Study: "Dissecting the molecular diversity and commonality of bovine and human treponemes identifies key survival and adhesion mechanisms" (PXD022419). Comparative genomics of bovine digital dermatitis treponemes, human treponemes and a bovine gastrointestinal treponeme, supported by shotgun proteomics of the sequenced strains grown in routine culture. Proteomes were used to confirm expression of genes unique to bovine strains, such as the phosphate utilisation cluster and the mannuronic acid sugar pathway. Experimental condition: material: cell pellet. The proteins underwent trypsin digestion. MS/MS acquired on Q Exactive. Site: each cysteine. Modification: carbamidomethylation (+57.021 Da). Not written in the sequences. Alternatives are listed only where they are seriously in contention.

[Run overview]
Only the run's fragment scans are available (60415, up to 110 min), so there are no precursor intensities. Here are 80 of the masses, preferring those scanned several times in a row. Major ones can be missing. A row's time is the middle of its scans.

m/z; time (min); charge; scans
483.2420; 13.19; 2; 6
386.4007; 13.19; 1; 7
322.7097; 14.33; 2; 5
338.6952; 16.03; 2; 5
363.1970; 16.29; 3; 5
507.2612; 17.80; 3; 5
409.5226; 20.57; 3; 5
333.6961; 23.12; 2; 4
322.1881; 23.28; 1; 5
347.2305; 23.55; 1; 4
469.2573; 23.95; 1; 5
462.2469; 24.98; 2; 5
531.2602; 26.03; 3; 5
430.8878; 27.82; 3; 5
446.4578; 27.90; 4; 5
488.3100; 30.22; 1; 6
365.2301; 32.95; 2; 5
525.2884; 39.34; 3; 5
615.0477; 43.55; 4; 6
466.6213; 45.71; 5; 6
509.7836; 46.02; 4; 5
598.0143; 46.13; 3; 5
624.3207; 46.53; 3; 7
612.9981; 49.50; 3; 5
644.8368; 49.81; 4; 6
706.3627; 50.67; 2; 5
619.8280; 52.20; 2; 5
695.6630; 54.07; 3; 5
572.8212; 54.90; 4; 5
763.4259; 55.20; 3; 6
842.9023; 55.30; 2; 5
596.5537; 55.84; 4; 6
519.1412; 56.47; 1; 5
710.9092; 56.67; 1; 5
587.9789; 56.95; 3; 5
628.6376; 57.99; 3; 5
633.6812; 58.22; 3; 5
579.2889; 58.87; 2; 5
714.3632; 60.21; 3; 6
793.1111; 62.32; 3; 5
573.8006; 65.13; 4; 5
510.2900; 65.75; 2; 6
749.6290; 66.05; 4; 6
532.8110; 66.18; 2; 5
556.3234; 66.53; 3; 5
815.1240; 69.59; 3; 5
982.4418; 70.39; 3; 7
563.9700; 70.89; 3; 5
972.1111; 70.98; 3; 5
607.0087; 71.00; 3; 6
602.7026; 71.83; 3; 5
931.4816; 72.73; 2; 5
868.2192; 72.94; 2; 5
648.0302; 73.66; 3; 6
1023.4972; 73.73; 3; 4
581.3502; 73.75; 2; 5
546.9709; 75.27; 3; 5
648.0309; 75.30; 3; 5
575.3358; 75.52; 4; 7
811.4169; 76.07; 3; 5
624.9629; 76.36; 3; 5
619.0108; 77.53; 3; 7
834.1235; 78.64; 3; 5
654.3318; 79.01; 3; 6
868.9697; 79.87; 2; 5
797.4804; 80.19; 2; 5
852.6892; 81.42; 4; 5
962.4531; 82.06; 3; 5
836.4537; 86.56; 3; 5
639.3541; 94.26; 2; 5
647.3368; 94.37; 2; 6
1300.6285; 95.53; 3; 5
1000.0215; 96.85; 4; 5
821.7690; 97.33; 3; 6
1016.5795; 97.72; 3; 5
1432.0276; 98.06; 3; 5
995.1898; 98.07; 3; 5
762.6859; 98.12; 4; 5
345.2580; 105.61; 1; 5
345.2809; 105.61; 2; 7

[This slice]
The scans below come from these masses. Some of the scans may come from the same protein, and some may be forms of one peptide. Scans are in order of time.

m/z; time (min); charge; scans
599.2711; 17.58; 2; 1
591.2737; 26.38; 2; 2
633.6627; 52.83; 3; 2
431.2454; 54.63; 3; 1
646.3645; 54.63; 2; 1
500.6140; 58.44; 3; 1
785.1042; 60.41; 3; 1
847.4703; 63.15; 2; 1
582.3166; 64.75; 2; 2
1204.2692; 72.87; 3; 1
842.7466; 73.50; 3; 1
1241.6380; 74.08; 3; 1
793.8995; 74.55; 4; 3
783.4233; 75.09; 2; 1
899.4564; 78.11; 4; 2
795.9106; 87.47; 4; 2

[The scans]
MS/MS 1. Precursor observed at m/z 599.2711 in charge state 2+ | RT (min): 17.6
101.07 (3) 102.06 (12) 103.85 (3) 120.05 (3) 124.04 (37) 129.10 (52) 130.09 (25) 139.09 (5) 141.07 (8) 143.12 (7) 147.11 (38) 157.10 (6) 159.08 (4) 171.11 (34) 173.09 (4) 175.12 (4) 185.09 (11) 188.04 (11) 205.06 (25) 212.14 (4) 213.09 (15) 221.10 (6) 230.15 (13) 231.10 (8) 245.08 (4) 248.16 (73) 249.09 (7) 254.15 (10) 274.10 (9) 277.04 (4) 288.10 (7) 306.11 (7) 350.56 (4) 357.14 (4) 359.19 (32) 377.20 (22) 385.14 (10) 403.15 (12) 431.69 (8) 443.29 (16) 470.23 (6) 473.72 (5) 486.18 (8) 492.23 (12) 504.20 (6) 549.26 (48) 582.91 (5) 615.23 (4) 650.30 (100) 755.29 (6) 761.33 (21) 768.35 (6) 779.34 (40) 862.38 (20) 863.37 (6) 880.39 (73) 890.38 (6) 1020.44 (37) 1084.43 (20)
Ranked matches:
1. LGM[+15.9949]TETGDETK [0.99]
Protein: Solute-binding protein family 5 domain-containing protein (TPHV1_70020, A0A0B7GZT4, Treponema phagedenis)
What each peak is:
147.11  y1
248.16  y2
377.20  y3
492.23  y4
549.26  y5
650.30  y6
779.34  y7
880.39  y8
171.11  b2
129.10  y1-H2O
130.09  y1-NH3
230.15  y2-H2O
359.19  y3-H2O
761.33  y7-H2O
862.38  y8-H2O
863.37  y8-NH3
431.69  y8-H2O 2+
254.15  b3-CH4SO
143.12  a2
141.07  int TG-H2O
159.08  int TG
205.06  int GM[+15.9949]
213.09  int TE-H2O
221.10  int M[+15.9949]T-CO
231.10  int TE
245.08  int DE
249.09  int M[+15.9949]T
274.10  int TGD
288.10  int GM[+15.9949]T-H2O
306.11  int GM[+15.9949]T
403.15  int ETGD
102.06  imm E

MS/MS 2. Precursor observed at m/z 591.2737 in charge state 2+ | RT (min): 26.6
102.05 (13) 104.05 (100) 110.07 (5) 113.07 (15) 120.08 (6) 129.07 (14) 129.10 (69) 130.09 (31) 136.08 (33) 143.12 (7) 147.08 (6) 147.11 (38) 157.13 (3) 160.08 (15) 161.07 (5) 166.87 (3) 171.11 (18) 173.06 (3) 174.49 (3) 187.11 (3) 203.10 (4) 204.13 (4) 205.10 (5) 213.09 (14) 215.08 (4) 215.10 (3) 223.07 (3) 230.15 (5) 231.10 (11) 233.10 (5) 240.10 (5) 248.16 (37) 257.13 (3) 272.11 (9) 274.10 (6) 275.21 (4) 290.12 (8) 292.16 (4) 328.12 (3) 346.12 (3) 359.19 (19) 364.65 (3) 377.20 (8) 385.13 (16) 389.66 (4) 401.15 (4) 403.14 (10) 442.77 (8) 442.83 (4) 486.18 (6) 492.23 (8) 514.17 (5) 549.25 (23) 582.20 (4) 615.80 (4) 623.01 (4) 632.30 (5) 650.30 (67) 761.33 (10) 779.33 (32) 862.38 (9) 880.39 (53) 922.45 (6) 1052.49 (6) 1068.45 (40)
Relative to scan 1, the neutral mass is about 15.99 Da lighter. Recurring here: that scan's y1, y2, y3, y4, y5, y6, y7 and y8.
Ranked matches:
1. LGMTETGDETK [0.99]
Protein: Solute-binding protein family 5 domain-containing protein (TPHV1_70020, A0A0B7GZT4, Treponema phagedenis)
What each peak is:
147.11  y1
248.16  y2
377.20  y3
492.23  y4
549.25  y5
650.30  y6
779.33  y7
880.39  y8
1068.45  y10
171.11  b2
129.10  y1-H2O
130.09  y1-NH3
230.15  y2-H2O
359.19  y3-H2O
632.30  y6-H2O
761.33  y7-H2O
862.38  y8-H2O
143.12  a2
173.06  int GD
203.10  int TE-CO
205.10  int MT-CO
213.09  int TE-H2O
215.08  int MT-H2O
231.10  int TE
233.10  int MT
272.11  int GMT-H2O
274.10  int TGD
290.12  int GMT
328.12  int DET-H2O
346.12  int DET
403.14  int ETGD
102.05  imm E
104.05  imm M

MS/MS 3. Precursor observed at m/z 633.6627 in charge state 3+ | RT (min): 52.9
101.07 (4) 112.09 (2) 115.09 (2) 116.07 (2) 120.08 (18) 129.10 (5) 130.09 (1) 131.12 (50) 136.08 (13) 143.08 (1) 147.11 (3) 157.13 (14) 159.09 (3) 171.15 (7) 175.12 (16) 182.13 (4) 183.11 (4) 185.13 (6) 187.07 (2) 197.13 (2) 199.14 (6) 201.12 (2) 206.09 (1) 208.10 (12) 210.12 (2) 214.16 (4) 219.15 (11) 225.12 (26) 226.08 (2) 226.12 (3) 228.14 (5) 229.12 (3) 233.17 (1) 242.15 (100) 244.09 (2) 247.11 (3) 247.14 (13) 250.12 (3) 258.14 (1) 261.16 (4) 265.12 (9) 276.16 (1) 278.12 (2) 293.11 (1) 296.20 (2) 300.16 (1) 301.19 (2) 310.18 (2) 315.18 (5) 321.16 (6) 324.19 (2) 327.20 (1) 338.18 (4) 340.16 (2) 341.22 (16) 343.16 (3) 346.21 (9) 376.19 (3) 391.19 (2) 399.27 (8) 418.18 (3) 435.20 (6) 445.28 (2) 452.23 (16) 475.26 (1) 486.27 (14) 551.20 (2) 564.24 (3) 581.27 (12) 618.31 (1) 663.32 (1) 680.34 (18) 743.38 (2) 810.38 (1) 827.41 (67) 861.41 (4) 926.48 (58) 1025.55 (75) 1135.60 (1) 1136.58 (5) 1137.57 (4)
Ranked matches:
1. AIADIDAAM[+15.9949]QAAAALPQNK [0.60]
Protein: Solute-binding protein family 5 domain-containing protein (TPHV1_70020, A0A0B7GZT4, Treponema phagedenis), if the peptide is right
What each peak is:
147.11  y1
261.16  y2
486.27  y4
185.13  b2
129.10  y1-H2O
130.09  y1-NH3
157.13  a2
101.07  imm Q
Likely co-fragmented peptide: LQVVFVENYR (2+, m/z 633.85): y1 175.12, b2 242.15, y2 338.18, b3 341.22, y3 452.23, y4 581.27, y5 680.34, y6 827.41, y7 926.48, y8 1025.55

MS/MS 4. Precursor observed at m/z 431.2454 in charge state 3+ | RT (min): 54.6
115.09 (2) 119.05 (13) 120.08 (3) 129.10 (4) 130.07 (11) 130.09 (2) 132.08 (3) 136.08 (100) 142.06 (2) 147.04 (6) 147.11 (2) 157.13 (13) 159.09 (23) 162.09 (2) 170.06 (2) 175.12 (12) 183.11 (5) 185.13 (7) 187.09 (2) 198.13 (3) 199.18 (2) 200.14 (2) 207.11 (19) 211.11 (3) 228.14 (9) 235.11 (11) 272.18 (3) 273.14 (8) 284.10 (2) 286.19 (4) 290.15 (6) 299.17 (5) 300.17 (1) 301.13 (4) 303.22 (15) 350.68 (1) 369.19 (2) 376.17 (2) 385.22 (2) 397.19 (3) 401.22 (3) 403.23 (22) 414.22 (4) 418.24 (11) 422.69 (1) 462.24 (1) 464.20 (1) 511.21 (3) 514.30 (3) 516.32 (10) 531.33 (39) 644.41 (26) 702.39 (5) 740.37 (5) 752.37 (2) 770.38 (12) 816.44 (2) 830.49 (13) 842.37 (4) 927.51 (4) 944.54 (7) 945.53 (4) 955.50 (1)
Ranked matches:
1. YALNWLIDRK [0.99]
Protein: Solute-binding protein family 5 domain-containing protein (TPHV1_70020, A0A0B7GZT4, Treponema phagedenis)
What each peak is:
147.11  y1
303.22  y2
418.24  y3
531.33  y4
644.41  y5
830.49  y6
944.54  y7
235.11  b2
462.24  b4
129.10  y1-H2O
130.09  y1-NH3
286.19  y2-NH3
401.22  y3-NH3
514.30  y4-NH3
927.51  y7-NH3
207.11  a2
157.13  int AL-CO
185.13  int AL
200.14  int LN-CO
228.14  int LN
272.18  int WL-CO
273.14  int NW-CO
299.17  int ALN
300.17  int WL
301.13  int NW
385.22  int IDR
414.22  int LNW
136.08  imm Y
159.09  imm W

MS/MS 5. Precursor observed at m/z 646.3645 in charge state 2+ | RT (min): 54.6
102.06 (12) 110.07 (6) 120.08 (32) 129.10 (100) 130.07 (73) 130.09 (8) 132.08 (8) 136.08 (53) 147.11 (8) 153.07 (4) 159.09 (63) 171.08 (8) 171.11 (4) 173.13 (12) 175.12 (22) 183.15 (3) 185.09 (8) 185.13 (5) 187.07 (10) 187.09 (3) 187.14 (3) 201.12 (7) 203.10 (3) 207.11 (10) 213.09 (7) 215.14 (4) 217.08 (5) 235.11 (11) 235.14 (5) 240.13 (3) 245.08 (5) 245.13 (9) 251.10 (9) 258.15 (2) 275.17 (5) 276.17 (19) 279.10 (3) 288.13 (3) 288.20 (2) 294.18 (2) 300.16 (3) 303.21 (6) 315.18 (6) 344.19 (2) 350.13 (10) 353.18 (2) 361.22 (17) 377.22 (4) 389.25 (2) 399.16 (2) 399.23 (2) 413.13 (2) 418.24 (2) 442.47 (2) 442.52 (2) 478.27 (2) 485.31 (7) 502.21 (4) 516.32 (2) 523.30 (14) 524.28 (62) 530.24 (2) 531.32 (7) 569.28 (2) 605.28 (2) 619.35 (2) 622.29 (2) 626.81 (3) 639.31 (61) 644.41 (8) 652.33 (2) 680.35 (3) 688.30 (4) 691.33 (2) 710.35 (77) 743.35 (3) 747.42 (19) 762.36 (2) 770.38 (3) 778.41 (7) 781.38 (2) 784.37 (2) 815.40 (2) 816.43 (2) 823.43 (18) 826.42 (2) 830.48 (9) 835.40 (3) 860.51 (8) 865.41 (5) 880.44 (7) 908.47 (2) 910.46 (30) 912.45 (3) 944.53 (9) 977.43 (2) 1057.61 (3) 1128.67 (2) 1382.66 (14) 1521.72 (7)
Same neutral mass as scan 4, in a different charge state and at about the same time. Recurring here: that scan's b2, y1, y2, y3, y4, y5, y6 and y7.
Ranked matches:
1. YALNWLIDRK [0.99]
Protein: Solute-binding protein family 5 domain-containing protein (TPHV1_70020, A0A0B7GZT4, Treponema phagedenis)
What each peak is:
147.11  y1
303.21  y2
418.24  y3
531.32  y4
644.41  y5
830.48  y6
944.53  y7
1057.61  y8
235.11  b2
129.10  y1-H2O
130.09  y1-NH3
207.11  a2
136.08  imm Y
159.09  imm W
Likely co-fragmented peptide: FKTTSSEVKEDEWTSLADYVSR (4+, m/z 645.32): y1 175.12, b2 276.17, y3 361.22, b3 377.22, y4 524.28, y5 639.31, b6 652.33, y6 710.35, y7 823.43, b8 880.44, y8 910.46

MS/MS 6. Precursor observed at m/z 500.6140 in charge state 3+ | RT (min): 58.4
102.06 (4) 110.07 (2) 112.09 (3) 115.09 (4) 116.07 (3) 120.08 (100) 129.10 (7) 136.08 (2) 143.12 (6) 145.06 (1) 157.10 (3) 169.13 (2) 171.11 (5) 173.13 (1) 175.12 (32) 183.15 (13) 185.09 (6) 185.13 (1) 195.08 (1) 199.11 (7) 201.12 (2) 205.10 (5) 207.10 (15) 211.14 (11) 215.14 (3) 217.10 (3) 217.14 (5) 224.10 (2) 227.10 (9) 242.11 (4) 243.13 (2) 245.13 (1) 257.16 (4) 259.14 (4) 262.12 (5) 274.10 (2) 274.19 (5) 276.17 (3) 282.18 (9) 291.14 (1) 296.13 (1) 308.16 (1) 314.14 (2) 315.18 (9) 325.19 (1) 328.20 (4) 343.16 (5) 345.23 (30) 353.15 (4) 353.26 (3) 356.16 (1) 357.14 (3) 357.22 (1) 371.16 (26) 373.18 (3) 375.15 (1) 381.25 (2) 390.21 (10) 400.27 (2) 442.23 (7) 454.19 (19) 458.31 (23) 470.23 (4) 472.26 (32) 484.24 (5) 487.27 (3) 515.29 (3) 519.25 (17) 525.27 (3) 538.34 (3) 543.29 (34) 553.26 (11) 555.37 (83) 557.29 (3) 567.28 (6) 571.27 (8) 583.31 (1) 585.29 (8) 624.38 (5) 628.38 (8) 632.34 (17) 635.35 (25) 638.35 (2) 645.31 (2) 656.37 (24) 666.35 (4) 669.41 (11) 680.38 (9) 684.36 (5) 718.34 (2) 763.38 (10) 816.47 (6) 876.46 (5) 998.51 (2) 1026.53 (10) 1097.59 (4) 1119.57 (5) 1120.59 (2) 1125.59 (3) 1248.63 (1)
Ranked matches:
1. IPSGETVFNPLAVR [0.99]
Protein: Solute-binding protein family 5 domain-containing protein (TPHV1_70020, A0A0B7GZT4, Treponema phagedenis)
What each peak is:
175.12  y1
274.19  y2
345.23  y3
458.31  y4
555.37  y5
669.41  y6
816.47  y7
211.14  b2
484.24  b5
585.29  b6
684.36  b7
257.16  y2-NH3
328.20  y3-NH3
538.34  y5-NH3
567.28  b6-H2O
666.35  b7-H2O
183.15  a2
557.29  a6
143.12  int AV-CO
145.06  int SG
157.10  int PS-CO
171.11  int AV
173.13  int TV-CO
185.09  int PS
185.13  int LA
201.12  int TV
224.10  int PSG-H2O
242.11  int PSG
262.12  int FN
274.10  int SGE
282.18  int PLA
325.19  int NPL
371.16  int PSGE
375.15  int SGET
381.25  int PLAV
571.27  int PSGETV
102.06  imm E
112.09  imm R-NH3
120.08  imm F
Likely co-fragmented peptide: SRIDALPESGVLMLENTR (4+, m/z 501.02): y2 276.17, y3 390.21, b4 472.26, y4 519.25, b5 543.29, y5 632.34, b6 656.37, y6 763.38, y7 876.46, b10 1026.53, b11 1125.59, y11 1248.63

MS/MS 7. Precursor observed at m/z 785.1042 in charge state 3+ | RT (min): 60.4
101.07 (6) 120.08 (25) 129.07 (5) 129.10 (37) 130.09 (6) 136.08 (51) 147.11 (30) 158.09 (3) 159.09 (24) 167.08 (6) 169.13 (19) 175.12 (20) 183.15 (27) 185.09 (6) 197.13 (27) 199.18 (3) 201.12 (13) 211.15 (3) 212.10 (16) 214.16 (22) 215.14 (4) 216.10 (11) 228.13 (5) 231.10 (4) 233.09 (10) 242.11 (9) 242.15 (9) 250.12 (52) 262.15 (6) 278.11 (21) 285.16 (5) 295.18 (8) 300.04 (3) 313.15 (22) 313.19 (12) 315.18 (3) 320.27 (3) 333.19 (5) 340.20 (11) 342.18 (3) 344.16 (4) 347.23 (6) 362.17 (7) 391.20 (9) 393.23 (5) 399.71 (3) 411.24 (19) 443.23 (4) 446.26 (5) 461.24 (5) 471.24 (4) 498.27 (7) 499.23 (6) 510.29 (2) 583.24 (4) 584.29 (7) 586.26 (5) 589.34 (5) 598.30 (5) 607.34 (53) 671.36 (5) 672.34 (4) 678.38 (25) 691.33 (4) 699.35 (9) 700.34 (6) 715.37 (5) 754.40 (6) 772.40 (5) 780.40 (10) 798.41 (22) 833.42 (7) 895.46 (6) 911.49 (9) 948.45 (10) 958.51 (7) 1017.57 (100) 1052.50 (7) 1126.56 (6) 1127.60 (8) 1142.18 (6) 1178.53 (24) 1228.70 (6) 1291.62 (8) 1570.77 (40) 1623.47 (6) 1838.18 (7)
Ranked matches:
1. VPSGAWSLITNPIPNKAPYTVK [0.99]
Protein: Solute-binding protein family 5 domain-containing protein (TPHV1_70020, A0A0B7GZT4, Treponema phagedenis)
What each peak is:
147.11  y1
347.23  y3
510.29  y4
607.34  y5
678.38  y6
1017.57  y9
1127.60  y21 2+
197.13  b2
598.30  b6
798.41  b8
911.49  b9
129.10  y1-H2O
130.09  y1-NH3
589.34  y5-H2O
780.40  b8-H2O
169.13  a2
216.10  int SGA
242.11  int PSG
313.15  int TNP
340.20  int PNK
344.16  int PYT-H2O
362.17  int PYT
411.24  int PNKA
461.24  int PYTV
499.23  int PSGAW
586.26  int PSGAWS
136.08  imm Y
159.09  imm W
Likely co-fragmented peptide: NYITEDLNSWTGR (2+, m/z 784.87): y1 175.12, b2 278.11, y3 333.19, b3 391.20, y7 833.42, y8 948.45, y11 1291.62

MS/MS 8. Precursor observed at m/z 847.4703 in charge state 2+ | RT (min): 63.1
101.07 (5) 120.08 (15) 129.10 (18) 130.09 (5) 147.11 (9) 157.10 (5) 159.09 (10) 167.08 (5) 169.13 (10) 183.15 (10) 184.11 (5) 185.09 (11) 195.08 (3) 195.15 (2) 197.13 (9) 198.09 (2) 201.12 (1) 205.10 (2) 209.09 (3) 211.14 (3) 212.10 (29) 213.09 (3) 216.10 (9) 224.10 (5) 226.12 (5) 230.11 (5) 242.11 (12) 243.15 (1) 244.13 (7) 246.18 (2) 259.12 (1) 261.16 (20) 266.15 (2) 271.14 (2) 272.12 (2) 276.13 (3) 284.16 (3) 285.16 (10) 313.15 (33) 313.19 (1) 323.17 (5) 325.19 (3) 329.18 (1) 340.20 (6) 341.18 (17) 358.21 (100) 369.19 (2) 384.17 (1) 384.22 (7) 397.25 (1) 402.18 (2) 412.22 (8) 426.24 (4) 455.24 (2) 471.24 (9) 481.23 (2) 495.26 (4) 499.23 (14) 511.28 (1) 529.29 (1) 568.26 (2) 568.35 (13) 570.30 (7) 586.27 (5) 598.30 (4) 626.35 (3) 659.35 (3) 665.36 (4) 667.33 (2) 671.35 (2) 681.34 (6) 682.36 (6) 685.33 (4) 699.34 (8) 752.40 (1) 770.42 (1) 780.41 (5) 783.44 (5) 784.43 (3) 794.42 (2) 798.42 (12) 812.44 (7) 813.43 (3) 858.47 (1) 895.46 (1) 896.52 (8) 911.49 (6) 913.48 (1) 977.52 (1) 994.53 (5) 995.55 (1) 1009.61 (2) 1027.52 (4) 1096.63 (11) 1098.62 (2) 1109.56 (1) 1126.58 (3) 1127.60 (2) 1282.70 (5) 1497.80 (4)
Against scan 7, this peptide measures about 659.36 Da lighter. Recurring here: scan 7's b2, b6, b8, b9 and y1. Moved by the same mass: that scan's y9 to 358.21 (y3 here).
Ranked matches:
1. VPSGAWSLITNPIPNK [0.95]
Protein: Solute-binding protein family 5 domain-containing protein (TPHV1_70020, A0A0B7GZT4, Treponema phagedenis)
What each peak is:
147.11  y1
261.16  y2
358.21  y3
568.35  y5
783.44  y7
896.52  y8
1009.61  y9
1096.63  y10
1282.70  y11
1497.80  y14
197.13  b2
284.16  b3
341.18  b4
412.22  b5
598.30  b6
685.33  b7
798.42  b8
911.49  b9
1126.58  b11
129.10  y1-H2O
130.09  y1-NH3
243.15  y2-H2O
244.13  y2-NH3
340.20  y3-H2O
665.36  y6-NH3
266.15  b3-H2O
323.17  b4-H2O
667.33  b7-H2O
780.41  b8-H2O
994.53  b10-H2O
1109.56  b11-NH3
169.13  a2
313.19  a4
384.22  a5
570.30  a6
770.42  a8
157.10  int PS-CO
167.08  int PS-H2O
183.15  int PI-CO
184.11  int NP-CO
185.09  int PS
198.09  int TN-H2O
201.12  int SL
211.14  int PI
212.10  int NP
216.10  int TN
224.10  int PSG-H2O
242.11  int PSG
313.15  int TNP
325.19  int NPI
329.18  int ITN
402.18  int SGAW
426.24  int ITNP
499.23  int PSGAW
586.27  int PSGAWS
159.09  imm W

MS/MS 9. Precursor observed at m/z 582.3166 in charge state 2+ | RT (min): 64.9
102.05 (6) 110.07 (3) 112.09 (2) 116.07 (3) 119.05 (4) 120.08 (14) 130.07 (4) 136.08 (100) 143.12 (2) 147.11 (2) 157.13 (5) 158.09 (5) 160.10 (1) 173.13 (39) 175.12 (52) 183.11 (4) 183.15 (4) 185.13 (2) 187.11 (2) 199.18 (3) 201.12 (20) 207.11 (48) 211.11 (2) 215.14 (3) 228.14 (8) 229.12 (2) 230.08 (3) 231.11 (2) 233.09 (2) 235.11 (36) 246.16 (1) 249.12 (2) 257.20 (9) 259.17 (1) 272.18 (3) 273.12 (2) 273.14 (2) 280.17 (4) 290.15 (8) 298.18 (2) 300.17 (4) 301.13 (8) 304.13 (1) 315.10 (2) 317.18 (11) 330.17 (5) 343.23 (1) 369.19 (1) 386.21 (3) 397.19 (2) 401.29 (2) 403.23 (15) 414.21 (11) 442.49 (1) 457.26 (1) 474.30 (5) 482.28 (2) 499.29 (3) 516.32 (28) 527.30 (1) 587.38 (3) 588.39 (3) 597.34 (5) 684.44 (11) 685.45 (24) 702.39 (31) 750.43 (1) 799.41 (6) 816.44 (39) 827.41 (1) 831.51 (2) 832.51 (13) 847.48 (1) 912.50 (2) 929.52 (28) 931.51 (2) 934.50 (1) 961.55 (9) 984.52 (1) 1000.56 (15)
Compared with scan 4, this peptide measures about 128.10 Da lighter. The peaks in common include scan 4's b2. Shifted by that mass: that scan's y2 to 175.12 (y1 here), y3 to 290.15 (y2 here), y4 to 403.23 (y3 here), y5 to 516.32 (y4 here), y6 to 702.39 (y5 here).
Ranked matches:
1. YALNWLIDR [0.99]
Protein: Solute-binding protein family 5 domain-containing protein (TPHV1_70020, A0A0B7GZT4, Treponema phagedenis)
What each peak is:
175.12  y1
290.15  y2
403.23  y3
516.32  y4
702.39  y5
816.44  y6
929.52  y7
1000.56  y8
235.11  b2
158.09  y1-NH3
273.12  y2-NH3
386.21  y3-NH3
499.29  y4-NH3
799.41  y6-NH3
912.50  y7-NH3
207.11  a2
157.13  int AL-CO
185.13  int AL
228.14  int LN
229.12  int ID
272.18  int WL-CO
273.14  int NW-CO
300.17  int WL
301.13  int NW
414.21  int LNW
527.30  int LNWL
112.09  imm R-NH3
136.08  imm Y
Likely co-fragmented peptide: SLEFPLSIVR (2+, m/z 580.84): b2 201.12, b3 330.17, y4 474.30, y6 684.44, y7 831.51

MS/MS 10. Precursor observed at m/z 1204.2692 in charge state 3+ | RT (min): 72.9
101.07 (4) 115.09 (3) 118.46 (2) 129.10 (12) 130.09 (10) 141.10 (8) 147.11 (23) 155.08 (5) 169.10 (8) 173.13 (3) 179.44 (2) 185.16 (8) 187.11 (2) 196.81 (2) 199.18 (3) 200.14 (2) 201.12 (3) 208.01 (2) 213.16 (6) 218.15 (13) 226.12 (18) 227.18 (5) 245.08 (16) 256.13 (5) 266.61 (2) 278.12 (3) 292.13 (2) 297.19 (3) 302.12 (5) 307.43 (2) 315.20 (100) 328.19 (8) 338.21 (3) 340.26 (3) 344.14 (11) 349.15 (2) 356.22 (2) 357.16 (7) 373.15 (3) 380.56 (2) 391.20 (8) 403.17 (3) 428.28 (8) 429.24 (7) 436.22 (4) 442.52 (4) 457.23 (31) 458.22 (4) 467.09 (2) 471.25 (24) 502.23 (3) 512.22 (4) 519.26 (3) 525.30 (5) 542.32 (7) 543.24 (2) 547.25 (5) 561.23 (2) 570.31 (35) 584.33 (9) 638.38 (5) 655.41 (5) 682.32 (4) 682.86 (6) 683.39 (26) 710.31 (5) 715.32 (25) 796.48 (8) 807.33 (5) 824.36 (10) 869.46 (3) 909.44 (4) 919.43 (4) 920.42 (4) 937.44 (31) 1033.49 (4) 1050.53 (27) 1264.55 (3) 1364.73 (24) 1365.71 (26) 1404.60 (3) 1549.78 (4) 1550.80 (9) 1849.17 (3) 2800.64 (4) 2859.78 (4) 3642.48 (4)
Ranked matches:
1. IVDEILLGEGMPQMTSM[+15.9949]TVGQPGTYQYNLIPAK [0.35]
2. IVDEILLGEGM[+15.9949]PQMTSMTVGQPGTYQYNLIPAK [0.30]
3. IVDEILLGEGMPQM[+15.9949]TSMTVGQPGTYQYNLIPAK [0.25]
Same sequence; the site is what is uncertain.
Protein: Solute-binding protein family 5 domain-containing protein (TPHV1_70020, A0A0B7GZT4, Treponema phagedenis)
What each peak is (best match):
147.11  y1
218.15  y2
315.20  y3
428.28  y4
655.41  y6
1364.73  y12
682.86  y12 2+
213.16  b2
328.19  b3
457.23  b4
570.31  b5
683.39  b6
796.48  b7
129.10  y1-H2O
130.09  y1-NH3
200.14  y2-H2O
201.12  y2-NH3
297.19  y3-H2O
185.16  a2
429.24  a4
542.32  a5
141.10  int PA-CO
155.08  int PG
169.10  int PA
199.18  int IL-CO
226.12  int PQ
227.18  int IL
245.08  int DE
256.13  int PGT
278.12  int YN
292.13  int YQ
338.21  int EIL-H2O
344.14  int VDE
356.22  int EIL
357.16  int MPQ
391.20  int YNL
471.25  int DEIL
519.26  int QYNL
547.25  int PGTYQ
710.31  int PGTYQY
101.07  imm Q

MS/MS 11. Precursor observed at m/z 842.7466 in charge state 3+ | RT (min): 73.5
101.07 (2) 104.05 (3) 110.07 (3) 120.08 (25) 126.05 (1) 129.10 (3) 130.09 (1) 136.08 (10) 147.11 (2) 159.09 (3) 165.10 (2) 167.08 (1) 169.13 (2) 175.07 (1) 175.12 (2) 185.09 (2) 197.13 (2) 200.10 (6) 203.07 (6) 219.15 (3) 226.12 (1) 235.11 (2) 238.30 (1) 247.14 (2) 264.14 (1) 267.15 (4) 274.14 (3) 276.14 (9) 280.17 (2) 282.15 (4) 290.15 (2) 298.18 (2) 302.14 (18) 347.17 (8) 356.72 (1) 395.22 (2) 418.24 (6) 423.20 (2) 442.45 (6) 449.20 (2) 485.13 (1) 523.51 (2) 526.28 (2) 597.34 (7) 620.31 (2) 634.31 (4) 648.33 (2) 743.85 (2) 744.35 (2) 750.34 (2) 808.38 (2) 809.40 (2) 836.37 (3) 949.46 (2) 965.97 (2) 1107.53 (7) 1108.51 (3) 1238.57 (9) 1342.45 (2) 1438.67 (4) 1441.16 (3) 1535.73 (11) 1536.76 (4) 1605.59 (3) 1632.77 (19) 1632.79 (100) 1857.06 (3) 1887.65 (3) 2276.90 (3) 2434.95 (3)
Ranked matches:
1. SDVFFQAVPPSIMSALSDTDRDK [0.99]
Protein: Solute-binding protein family 5 domain-containing protein (TPHV1_70020, A0A0B7GZT4, Treponema phagedenis)
What each peak is:
147.11  y1
418.24  y3
634.31  y5
836.37  y7
949.46  y8
1107.53  y10
1238.57  y11
1438.67  y13
1535.73  y14
1632.79  y15
965.97  y18 2+
203.07  b2
302.14  b3
449.20  b4
129.10  y1-H2O
130.09  y1-NH3
808.38  y15-NH3 2+
175.07  a2
274.14  a3
167.08  int PS-H2O
169.13  int VP-CO
185.09  int PS
197.13  int VP
200.10  int QA
219.15  int VF-CO
247.14  int VF
264.14  int PPS-H2O
276.14  int FQ
280.17  int PSI-H2O
282.15  int PPS
298.18  int PSI
347.17  int FQA
423.20  int FFQ
101.07  imm Q
104.05  imm M
120.08  imm F

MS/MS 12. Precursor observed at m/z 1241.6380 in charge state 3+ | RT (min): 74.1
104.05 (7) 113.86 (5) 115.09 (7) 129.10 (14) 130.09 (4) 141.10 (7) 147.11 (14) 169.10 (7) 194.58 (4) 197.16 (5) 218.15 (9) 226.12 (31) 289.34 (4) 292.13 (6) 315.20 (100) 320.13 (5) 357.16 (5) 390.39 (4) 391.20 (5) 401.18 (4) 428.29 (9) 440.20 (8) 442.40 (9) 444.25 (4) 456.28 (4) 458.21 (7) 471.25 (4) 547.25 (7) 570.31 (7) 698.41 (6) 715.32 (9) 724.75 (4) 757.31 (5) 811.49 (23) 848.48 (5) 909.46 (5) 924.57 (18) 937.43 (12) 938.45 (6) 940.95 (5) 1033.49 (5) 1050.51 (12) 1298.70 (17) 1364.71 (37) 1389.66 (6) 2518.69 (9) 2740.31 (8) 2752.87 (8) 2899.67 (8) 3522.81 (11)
Ranked matches:
1. KIVDEILLGEGMPQMTSMTVGQPGTYQYNLIPAK [0.90]
Protein: Solute-binding protein family 5 domain-containing protein (TPHV1_70020, A0A0B7GZT4, Treponema phagedenis)
What each peak is:
147.11  y1
218.15  y2
315.20  y3
428.29  y4
1364.71  y12
456.28  b4
698.41  b6
811.49  b7
924.57  b8
1298.70  b12
129.10  y1-H2O
130.09  y1-NH3
141.10  int PA-CO
169.10  int PA
226.12  int PQ
292.13  int YQ
320.13  int MTS
458.21  int PQMT
471.25  int DEIL
547.25  int PGTYQ
104.05  imm M

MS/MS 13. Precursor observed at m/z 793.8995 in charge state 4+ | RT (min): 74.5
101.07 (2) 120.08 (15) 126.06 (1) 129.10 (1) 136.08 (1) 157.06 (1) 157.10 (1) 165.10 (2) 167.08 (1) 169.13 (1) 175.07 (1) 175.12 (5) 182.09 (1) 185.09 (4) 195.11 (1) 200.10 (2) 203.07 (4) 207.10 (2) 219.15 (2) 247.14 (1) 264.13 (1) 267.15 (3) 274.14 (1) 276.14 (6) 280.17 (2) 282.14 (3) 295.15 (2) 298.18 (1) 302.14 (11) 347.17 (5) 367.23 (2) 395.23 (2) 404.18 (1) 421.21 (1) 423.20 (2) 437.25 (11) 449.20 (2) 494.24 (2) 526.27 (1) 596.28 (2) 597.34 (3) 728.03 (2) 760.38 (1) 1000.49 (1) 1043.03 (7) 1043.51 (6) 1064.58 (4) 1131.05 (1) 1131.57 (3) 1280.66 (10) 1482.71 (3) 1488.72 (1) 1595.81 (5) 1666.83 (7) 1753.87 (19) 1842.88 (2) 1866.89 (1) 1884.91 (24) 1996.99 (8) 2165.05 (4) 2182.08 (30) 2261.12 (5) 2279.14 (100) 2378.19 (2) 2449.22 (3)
Relative to scan 11, the neutral mass is about 646.35 Da heavier. The peaks in common include that scan's b2, b3 and b4. Moved by the same mass: scan 11's y3 to 1064.58 (y8 here), y5 to 1280.66 (y10 here), y7 to 1482.71 (y12 here), y8 to 1595.81 (y13 here), y10 to 1753.87 (y15 here).
Ranked matches:
1. SDVFFQAVPPSIMSALSDTDRDKLDVYR [0.99]
Protein: Solute-binding protein family 5 domain-containing protein (TPHV1_70020, A0A0B7GZT4, Treponema phagedenis)
What each peak is:
175.12  y1
437.25  y3
1064.58  y8
1280.66  y10
1482.71  y12
1595.81  y13
1666.83  y14
1753.87  y15
1884.91  y16
1043.03  y18 2+
2182.08  y19
728.03  y19 3+
2279.14  y20
760.38  y20 3+
2378.19  y21
2449.22  y22
203.07  b2
302.14  b3
449.20  b4
596.28  b5
1866.89  y16-H2O
2165.05  y19-NH3
2261.12  y20-H2O
1131.05  y20-H2O 2+
1131.57  y20-NH3 2+
1488.72  b14-H2O
175.07  a2
274.14  a3
421.21  a4
157.10  int PS-CO
167.08  int PS-H2O
185.09  int PS
195.11  int PP
200.10  int QA
219.15  int VF-CO
247.14  int VF
264.13  int PPS-H2O
267.15  int FF-CO
276.14  int FQ
280.17  int PSI-H2O
282.14  int PPS
295.15  int FF
298.18  int PSI
347.17  int FQA
395.23  int PPSI
423.20  int FFQ
494.24  int FFQA
526.27  int PPSIM
101.07  imm Q
120.08  imm F
136.08  imm Y

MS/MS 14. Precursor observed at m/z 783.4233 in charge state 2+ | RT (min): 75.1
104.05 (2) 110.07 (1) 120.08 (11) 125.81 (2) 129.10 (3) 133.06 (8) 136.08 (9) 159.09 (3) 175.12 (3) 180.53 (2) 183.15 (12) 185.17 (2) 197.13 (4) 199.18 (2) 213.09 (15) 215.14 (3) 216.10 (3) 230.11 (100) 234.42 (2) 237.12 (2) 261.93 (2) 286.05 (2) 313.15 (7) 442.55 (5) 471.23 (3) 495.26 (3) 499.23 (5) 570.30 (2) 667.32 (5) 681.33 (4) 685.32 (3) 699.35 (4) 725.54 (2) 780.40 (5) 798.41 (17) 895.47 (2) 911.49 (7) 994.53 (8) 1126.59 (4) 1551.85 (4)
Relative to scan 8, the neutral mass is about 128.09 Da lighter. The peaks in common include that scan's b2, b7, b8 and b11. Shifted by that mass: that scan's y2 to 133.06 (y1 here), y3 to 230.11 (y2 here).
Ranked matches:
1. VPSGAWSLITNPIPN [0.99]
Protein: Solute-binding protein family 5 domain-containing protein (TPHV1_70020, A0A0B7GZT4, Treponema phagedenis)
What each peak is:
133.06  y1
230.11  y2
197.13  b2
685.32  b7
798.41  b8
1126.59  b11
213.09  y2-NH3
667.32  b7-H2O
780.40  b8-H2O
994.53  b10-H2O
215.14  int IT
216.10  int TN
313.15  int TNP
499.23  int PSGAW
159.09  imm W

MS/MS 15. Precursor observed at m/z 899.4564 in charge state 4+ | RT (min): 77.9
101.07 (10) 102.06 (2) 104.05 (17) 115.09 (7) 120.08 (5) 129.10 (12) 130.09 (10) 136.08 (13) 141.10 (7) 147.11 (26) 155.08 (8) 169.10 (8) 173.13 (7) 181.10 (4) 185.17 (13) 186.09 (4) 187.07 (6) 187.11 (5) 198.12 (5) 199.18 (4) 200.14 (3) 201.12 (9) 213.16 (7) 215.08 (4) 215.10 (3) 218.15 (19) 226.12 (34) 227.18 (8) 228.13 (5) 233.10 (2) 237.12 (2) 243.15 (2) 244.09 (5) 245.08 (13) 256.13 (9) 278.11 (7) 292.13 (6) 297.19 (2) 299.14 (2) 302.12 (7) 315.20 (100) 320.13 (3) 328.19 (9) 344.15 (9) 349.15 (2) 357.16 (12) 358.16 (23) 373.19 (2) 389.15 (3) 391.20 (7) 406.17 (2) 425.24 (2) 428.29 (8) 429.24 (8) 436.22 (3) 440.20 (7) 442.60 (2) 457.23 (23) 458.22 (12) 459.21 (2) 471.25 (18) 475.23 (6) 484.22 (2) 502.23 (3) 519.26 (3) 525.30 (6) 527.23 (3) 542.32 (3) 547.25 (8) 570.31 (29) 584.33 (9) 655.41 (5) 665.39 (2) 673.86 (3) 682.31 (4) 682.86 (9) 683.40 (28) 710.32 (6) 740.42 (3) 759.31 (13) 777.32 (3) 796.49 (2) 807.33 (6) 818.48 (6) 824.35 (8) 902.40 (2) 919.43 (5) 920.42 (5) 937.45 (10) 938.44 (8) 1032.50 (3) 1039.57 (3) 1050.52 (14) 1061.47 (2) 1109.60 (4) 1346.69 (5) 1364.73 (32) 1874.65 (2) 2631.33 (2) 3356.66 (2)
Against scan 12, this peptide measures about 128.10 Da lighter. Recurring here: that scan's y1, y2, y3, y4 and y12. Shifted by that mass: scan 12's b4 to 328.19 (b3 here), b6 to 570.31 (b5 here), b7 to 683.40 (b6 here).
Ranked matches:
1. IVDEILLGEGMPQMTSMTVGQPGTYQYNLIPAK [0.90]
Protein: Solute-binding protein family 5 domain-containing protein (TPHV1_70020, A0A0B7GZT4, Treponema phagedenis)
What each peak is:
147.11  y1
218.15  y2
315.20  y3
428.29  y4
655.41  y6
818.48  y7
1109.60  y9
1364.73  y12
682.86  y12 2+
213.16  b2
328.19  b3
457.23  b4
570.31  b5
683.40  b6
1039.57  b10
129.10  y1-H2O
130.09  y1-NH3
200.14  y2-H2O
201.12  y2-NH3
297.19  y3-H2O
673.86  y12-H2O 2+
665.39  b6-H2O
185.17  a2
429.24  a4
542.32  a5
141.10  int PA-CO
155.08  int PG
169.10  int PA
186.09  int GQ
187.07  int GE
187.11  int VD-CO
198.12  int PQ-CO
199.18  int IL-CO
215.08  int MT-H2O
215.10  int VD
226.12  int PQ
227.18  int IL
228.13  int NL
233.10  int MT
244.09  int GEG
245.08  int DE
256.13  int PGT
278.11  int YN
292.13  int YQ
302.12  int MTS-H2O
320.13  int MTS
344.15  int VDE
357.16  int MPQ
358.16  int DEI
391.20  int YNL
406.17  int QYN
471.25  int DEIL
519.26  int QYNL
547.25  int PGTYQ
710.32  int PGTYQY
101.07  imm Q
102.06  imm E
104.05  imm M
136.08  imm Y

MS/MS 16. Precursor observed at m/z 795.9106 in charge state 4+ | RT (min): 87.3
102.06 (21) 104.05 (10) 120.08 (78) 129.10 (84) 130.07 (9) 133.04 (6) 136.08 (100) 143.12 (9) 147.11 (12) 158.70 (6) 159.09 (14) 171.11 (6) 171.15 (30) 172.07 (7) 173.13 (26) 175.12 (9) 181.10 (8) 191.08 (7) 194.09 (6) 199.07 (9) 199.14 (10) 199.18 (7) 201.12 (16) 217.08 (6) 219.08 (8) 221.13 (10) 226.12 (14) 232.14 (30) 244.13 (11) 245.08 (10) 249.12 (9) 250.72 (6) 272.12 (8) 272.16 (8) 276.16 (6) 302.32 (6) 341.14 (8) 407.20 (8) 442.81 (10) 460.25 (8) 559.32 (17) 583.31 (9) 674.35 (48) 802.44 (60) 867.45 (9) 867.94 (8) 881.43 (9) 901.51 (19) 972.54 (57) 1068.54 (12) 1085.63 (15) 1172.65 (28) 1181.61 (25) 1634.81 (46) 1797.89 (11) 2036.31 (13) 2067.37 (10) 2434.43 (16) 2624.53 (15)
Ranked matches:
1. ESGNGSIVDKVIFTVSMDESLAVKDVVEGR [0.90]
Protein: Solute-binding protein family 5 domain-containing protein (TPHV1_70020, A0A0B7GZT4, Treponema phagedenis)
What each peak is:
175.12  y1
232.14  y2
181.10  y3 2+
460.25  y4
559.32  y5
674.35  y6
802.44  y7
901.51  y8
972.54  y9
1085.63  y10
1172.65  y11
1634.81  y15
867.45  y16 2+
217.08  b2
199.07  b2-H2O
1068.54  b11-H2O
1181.61  b12-H2O
102.06  a1
143.12  int AV-CO
171.11  int AV
171.15  int VV-CO
172.07  int GN
173.13  int SI-CO
191.08  int SM-CO
199.14  int VV
201.12  int SI
219.08  int SM
221.13  int FT-CO
244.13  int DK
245.08  int DE
249.12  int FT
272.16  int SLA
104.05  imm M
120.08  imm F

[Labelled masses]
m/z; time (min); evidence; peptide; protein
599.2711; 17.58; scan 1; LGM[+15.9949]TETGDETK; Solute-binding protein family 5 domain-containing protein (A0A0B7GZT4)
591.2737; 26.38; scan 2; LGMTETGDETK; Solute-binding protein family 5 domain-containing protein (A0A0B7GZT4)
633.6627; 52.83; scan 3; AIADIDAAM[+15.9949]QAAAALPQNK (uncertain); Solute-binding protein family 5 domain-containing protein (A0A0B7GZT4), if the peptide is right
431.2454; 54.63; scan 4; YALNWLIDRK; Solute-binding protein family 5 domain-containing protein (A0A0B7GZT4)
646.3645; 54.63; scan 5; YALNWLIDRK; Solute-binding protein family 5 domain-containing protein (A0A0B7GZT4)
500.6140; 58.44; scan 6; IPSGETVFNPLAVR; Solute-binding protein family 5 domain-containing protein (A0A0B7GZT4)
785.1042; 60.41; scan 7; VPSGAWSLITNPIPNKAPYTVK; Solute-binding protein family 5 domain-containing protein (A0A0B7GZT4)
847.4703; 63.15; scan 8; VPSGAWSLITNPIPNK; Solute-binding protein family 5 domain-containing protein (A0A0B7GZT4)
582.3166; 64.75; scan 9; YALNWLIDR; Solute-binding protein family 5 domain-containing protein (A0A0B7GZT4)
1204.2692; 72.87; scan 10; IVDEILLGEGMPQMTSM[+15.9949]TVGQPGTYQYNLIPAK (site uncertain); Solute-binding protein family 5 domain-containing protein (A0A0B7GZT4)
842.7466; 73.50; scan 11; SDVFFQAVPPSIMSALSDTDRDK; Solute-binding protein family 5 domain-containing protein (A0A0B7GZT4)
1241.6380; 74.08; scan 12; KIVDEILLGEGMPQMTSMTVGQPGTYQYNLIPAK; Solute-binding protein family 5 domain-containing protein (A0A0B7GZT4)
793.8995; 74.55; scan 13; SDVFFQAVPPSIMSALSDTDRDKLDVYR; Solute-binding protein family 5 domain-containing protein (A0A0B7GZT4)
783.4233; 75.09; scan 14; VPSGAWSLITNPIPN; Solute-binding protein family 5 domain-containing protein (A0A0B7GZT4)
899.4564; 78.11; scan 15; IVDEILLGEGMPQMTSMTVGQPGTYQYNLIPAK; Solute-binding protein family 5 domain-containing protein (A0A0B7GZT4)
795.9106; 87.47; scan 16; ESGNGSIVDKVIFTVSMDESLAVKDVVEGR; Solute-binding protein family 5 domain-containing protein (A0A0B7GZT4)

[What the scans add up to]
- Scans 1, 2, 4, 5, 6, 7, 8, 9, 10, 11, 12, 13, 14, 15 and 16: 12 peptides of Solute-binding protein family 5 domain-containing protein (TPHV1_70020, A0A0B7GZT4, Treponema phagedenis). These scans cover residues 35-128 and 132-186 of its 860 residues. Scan 3 may belong here too.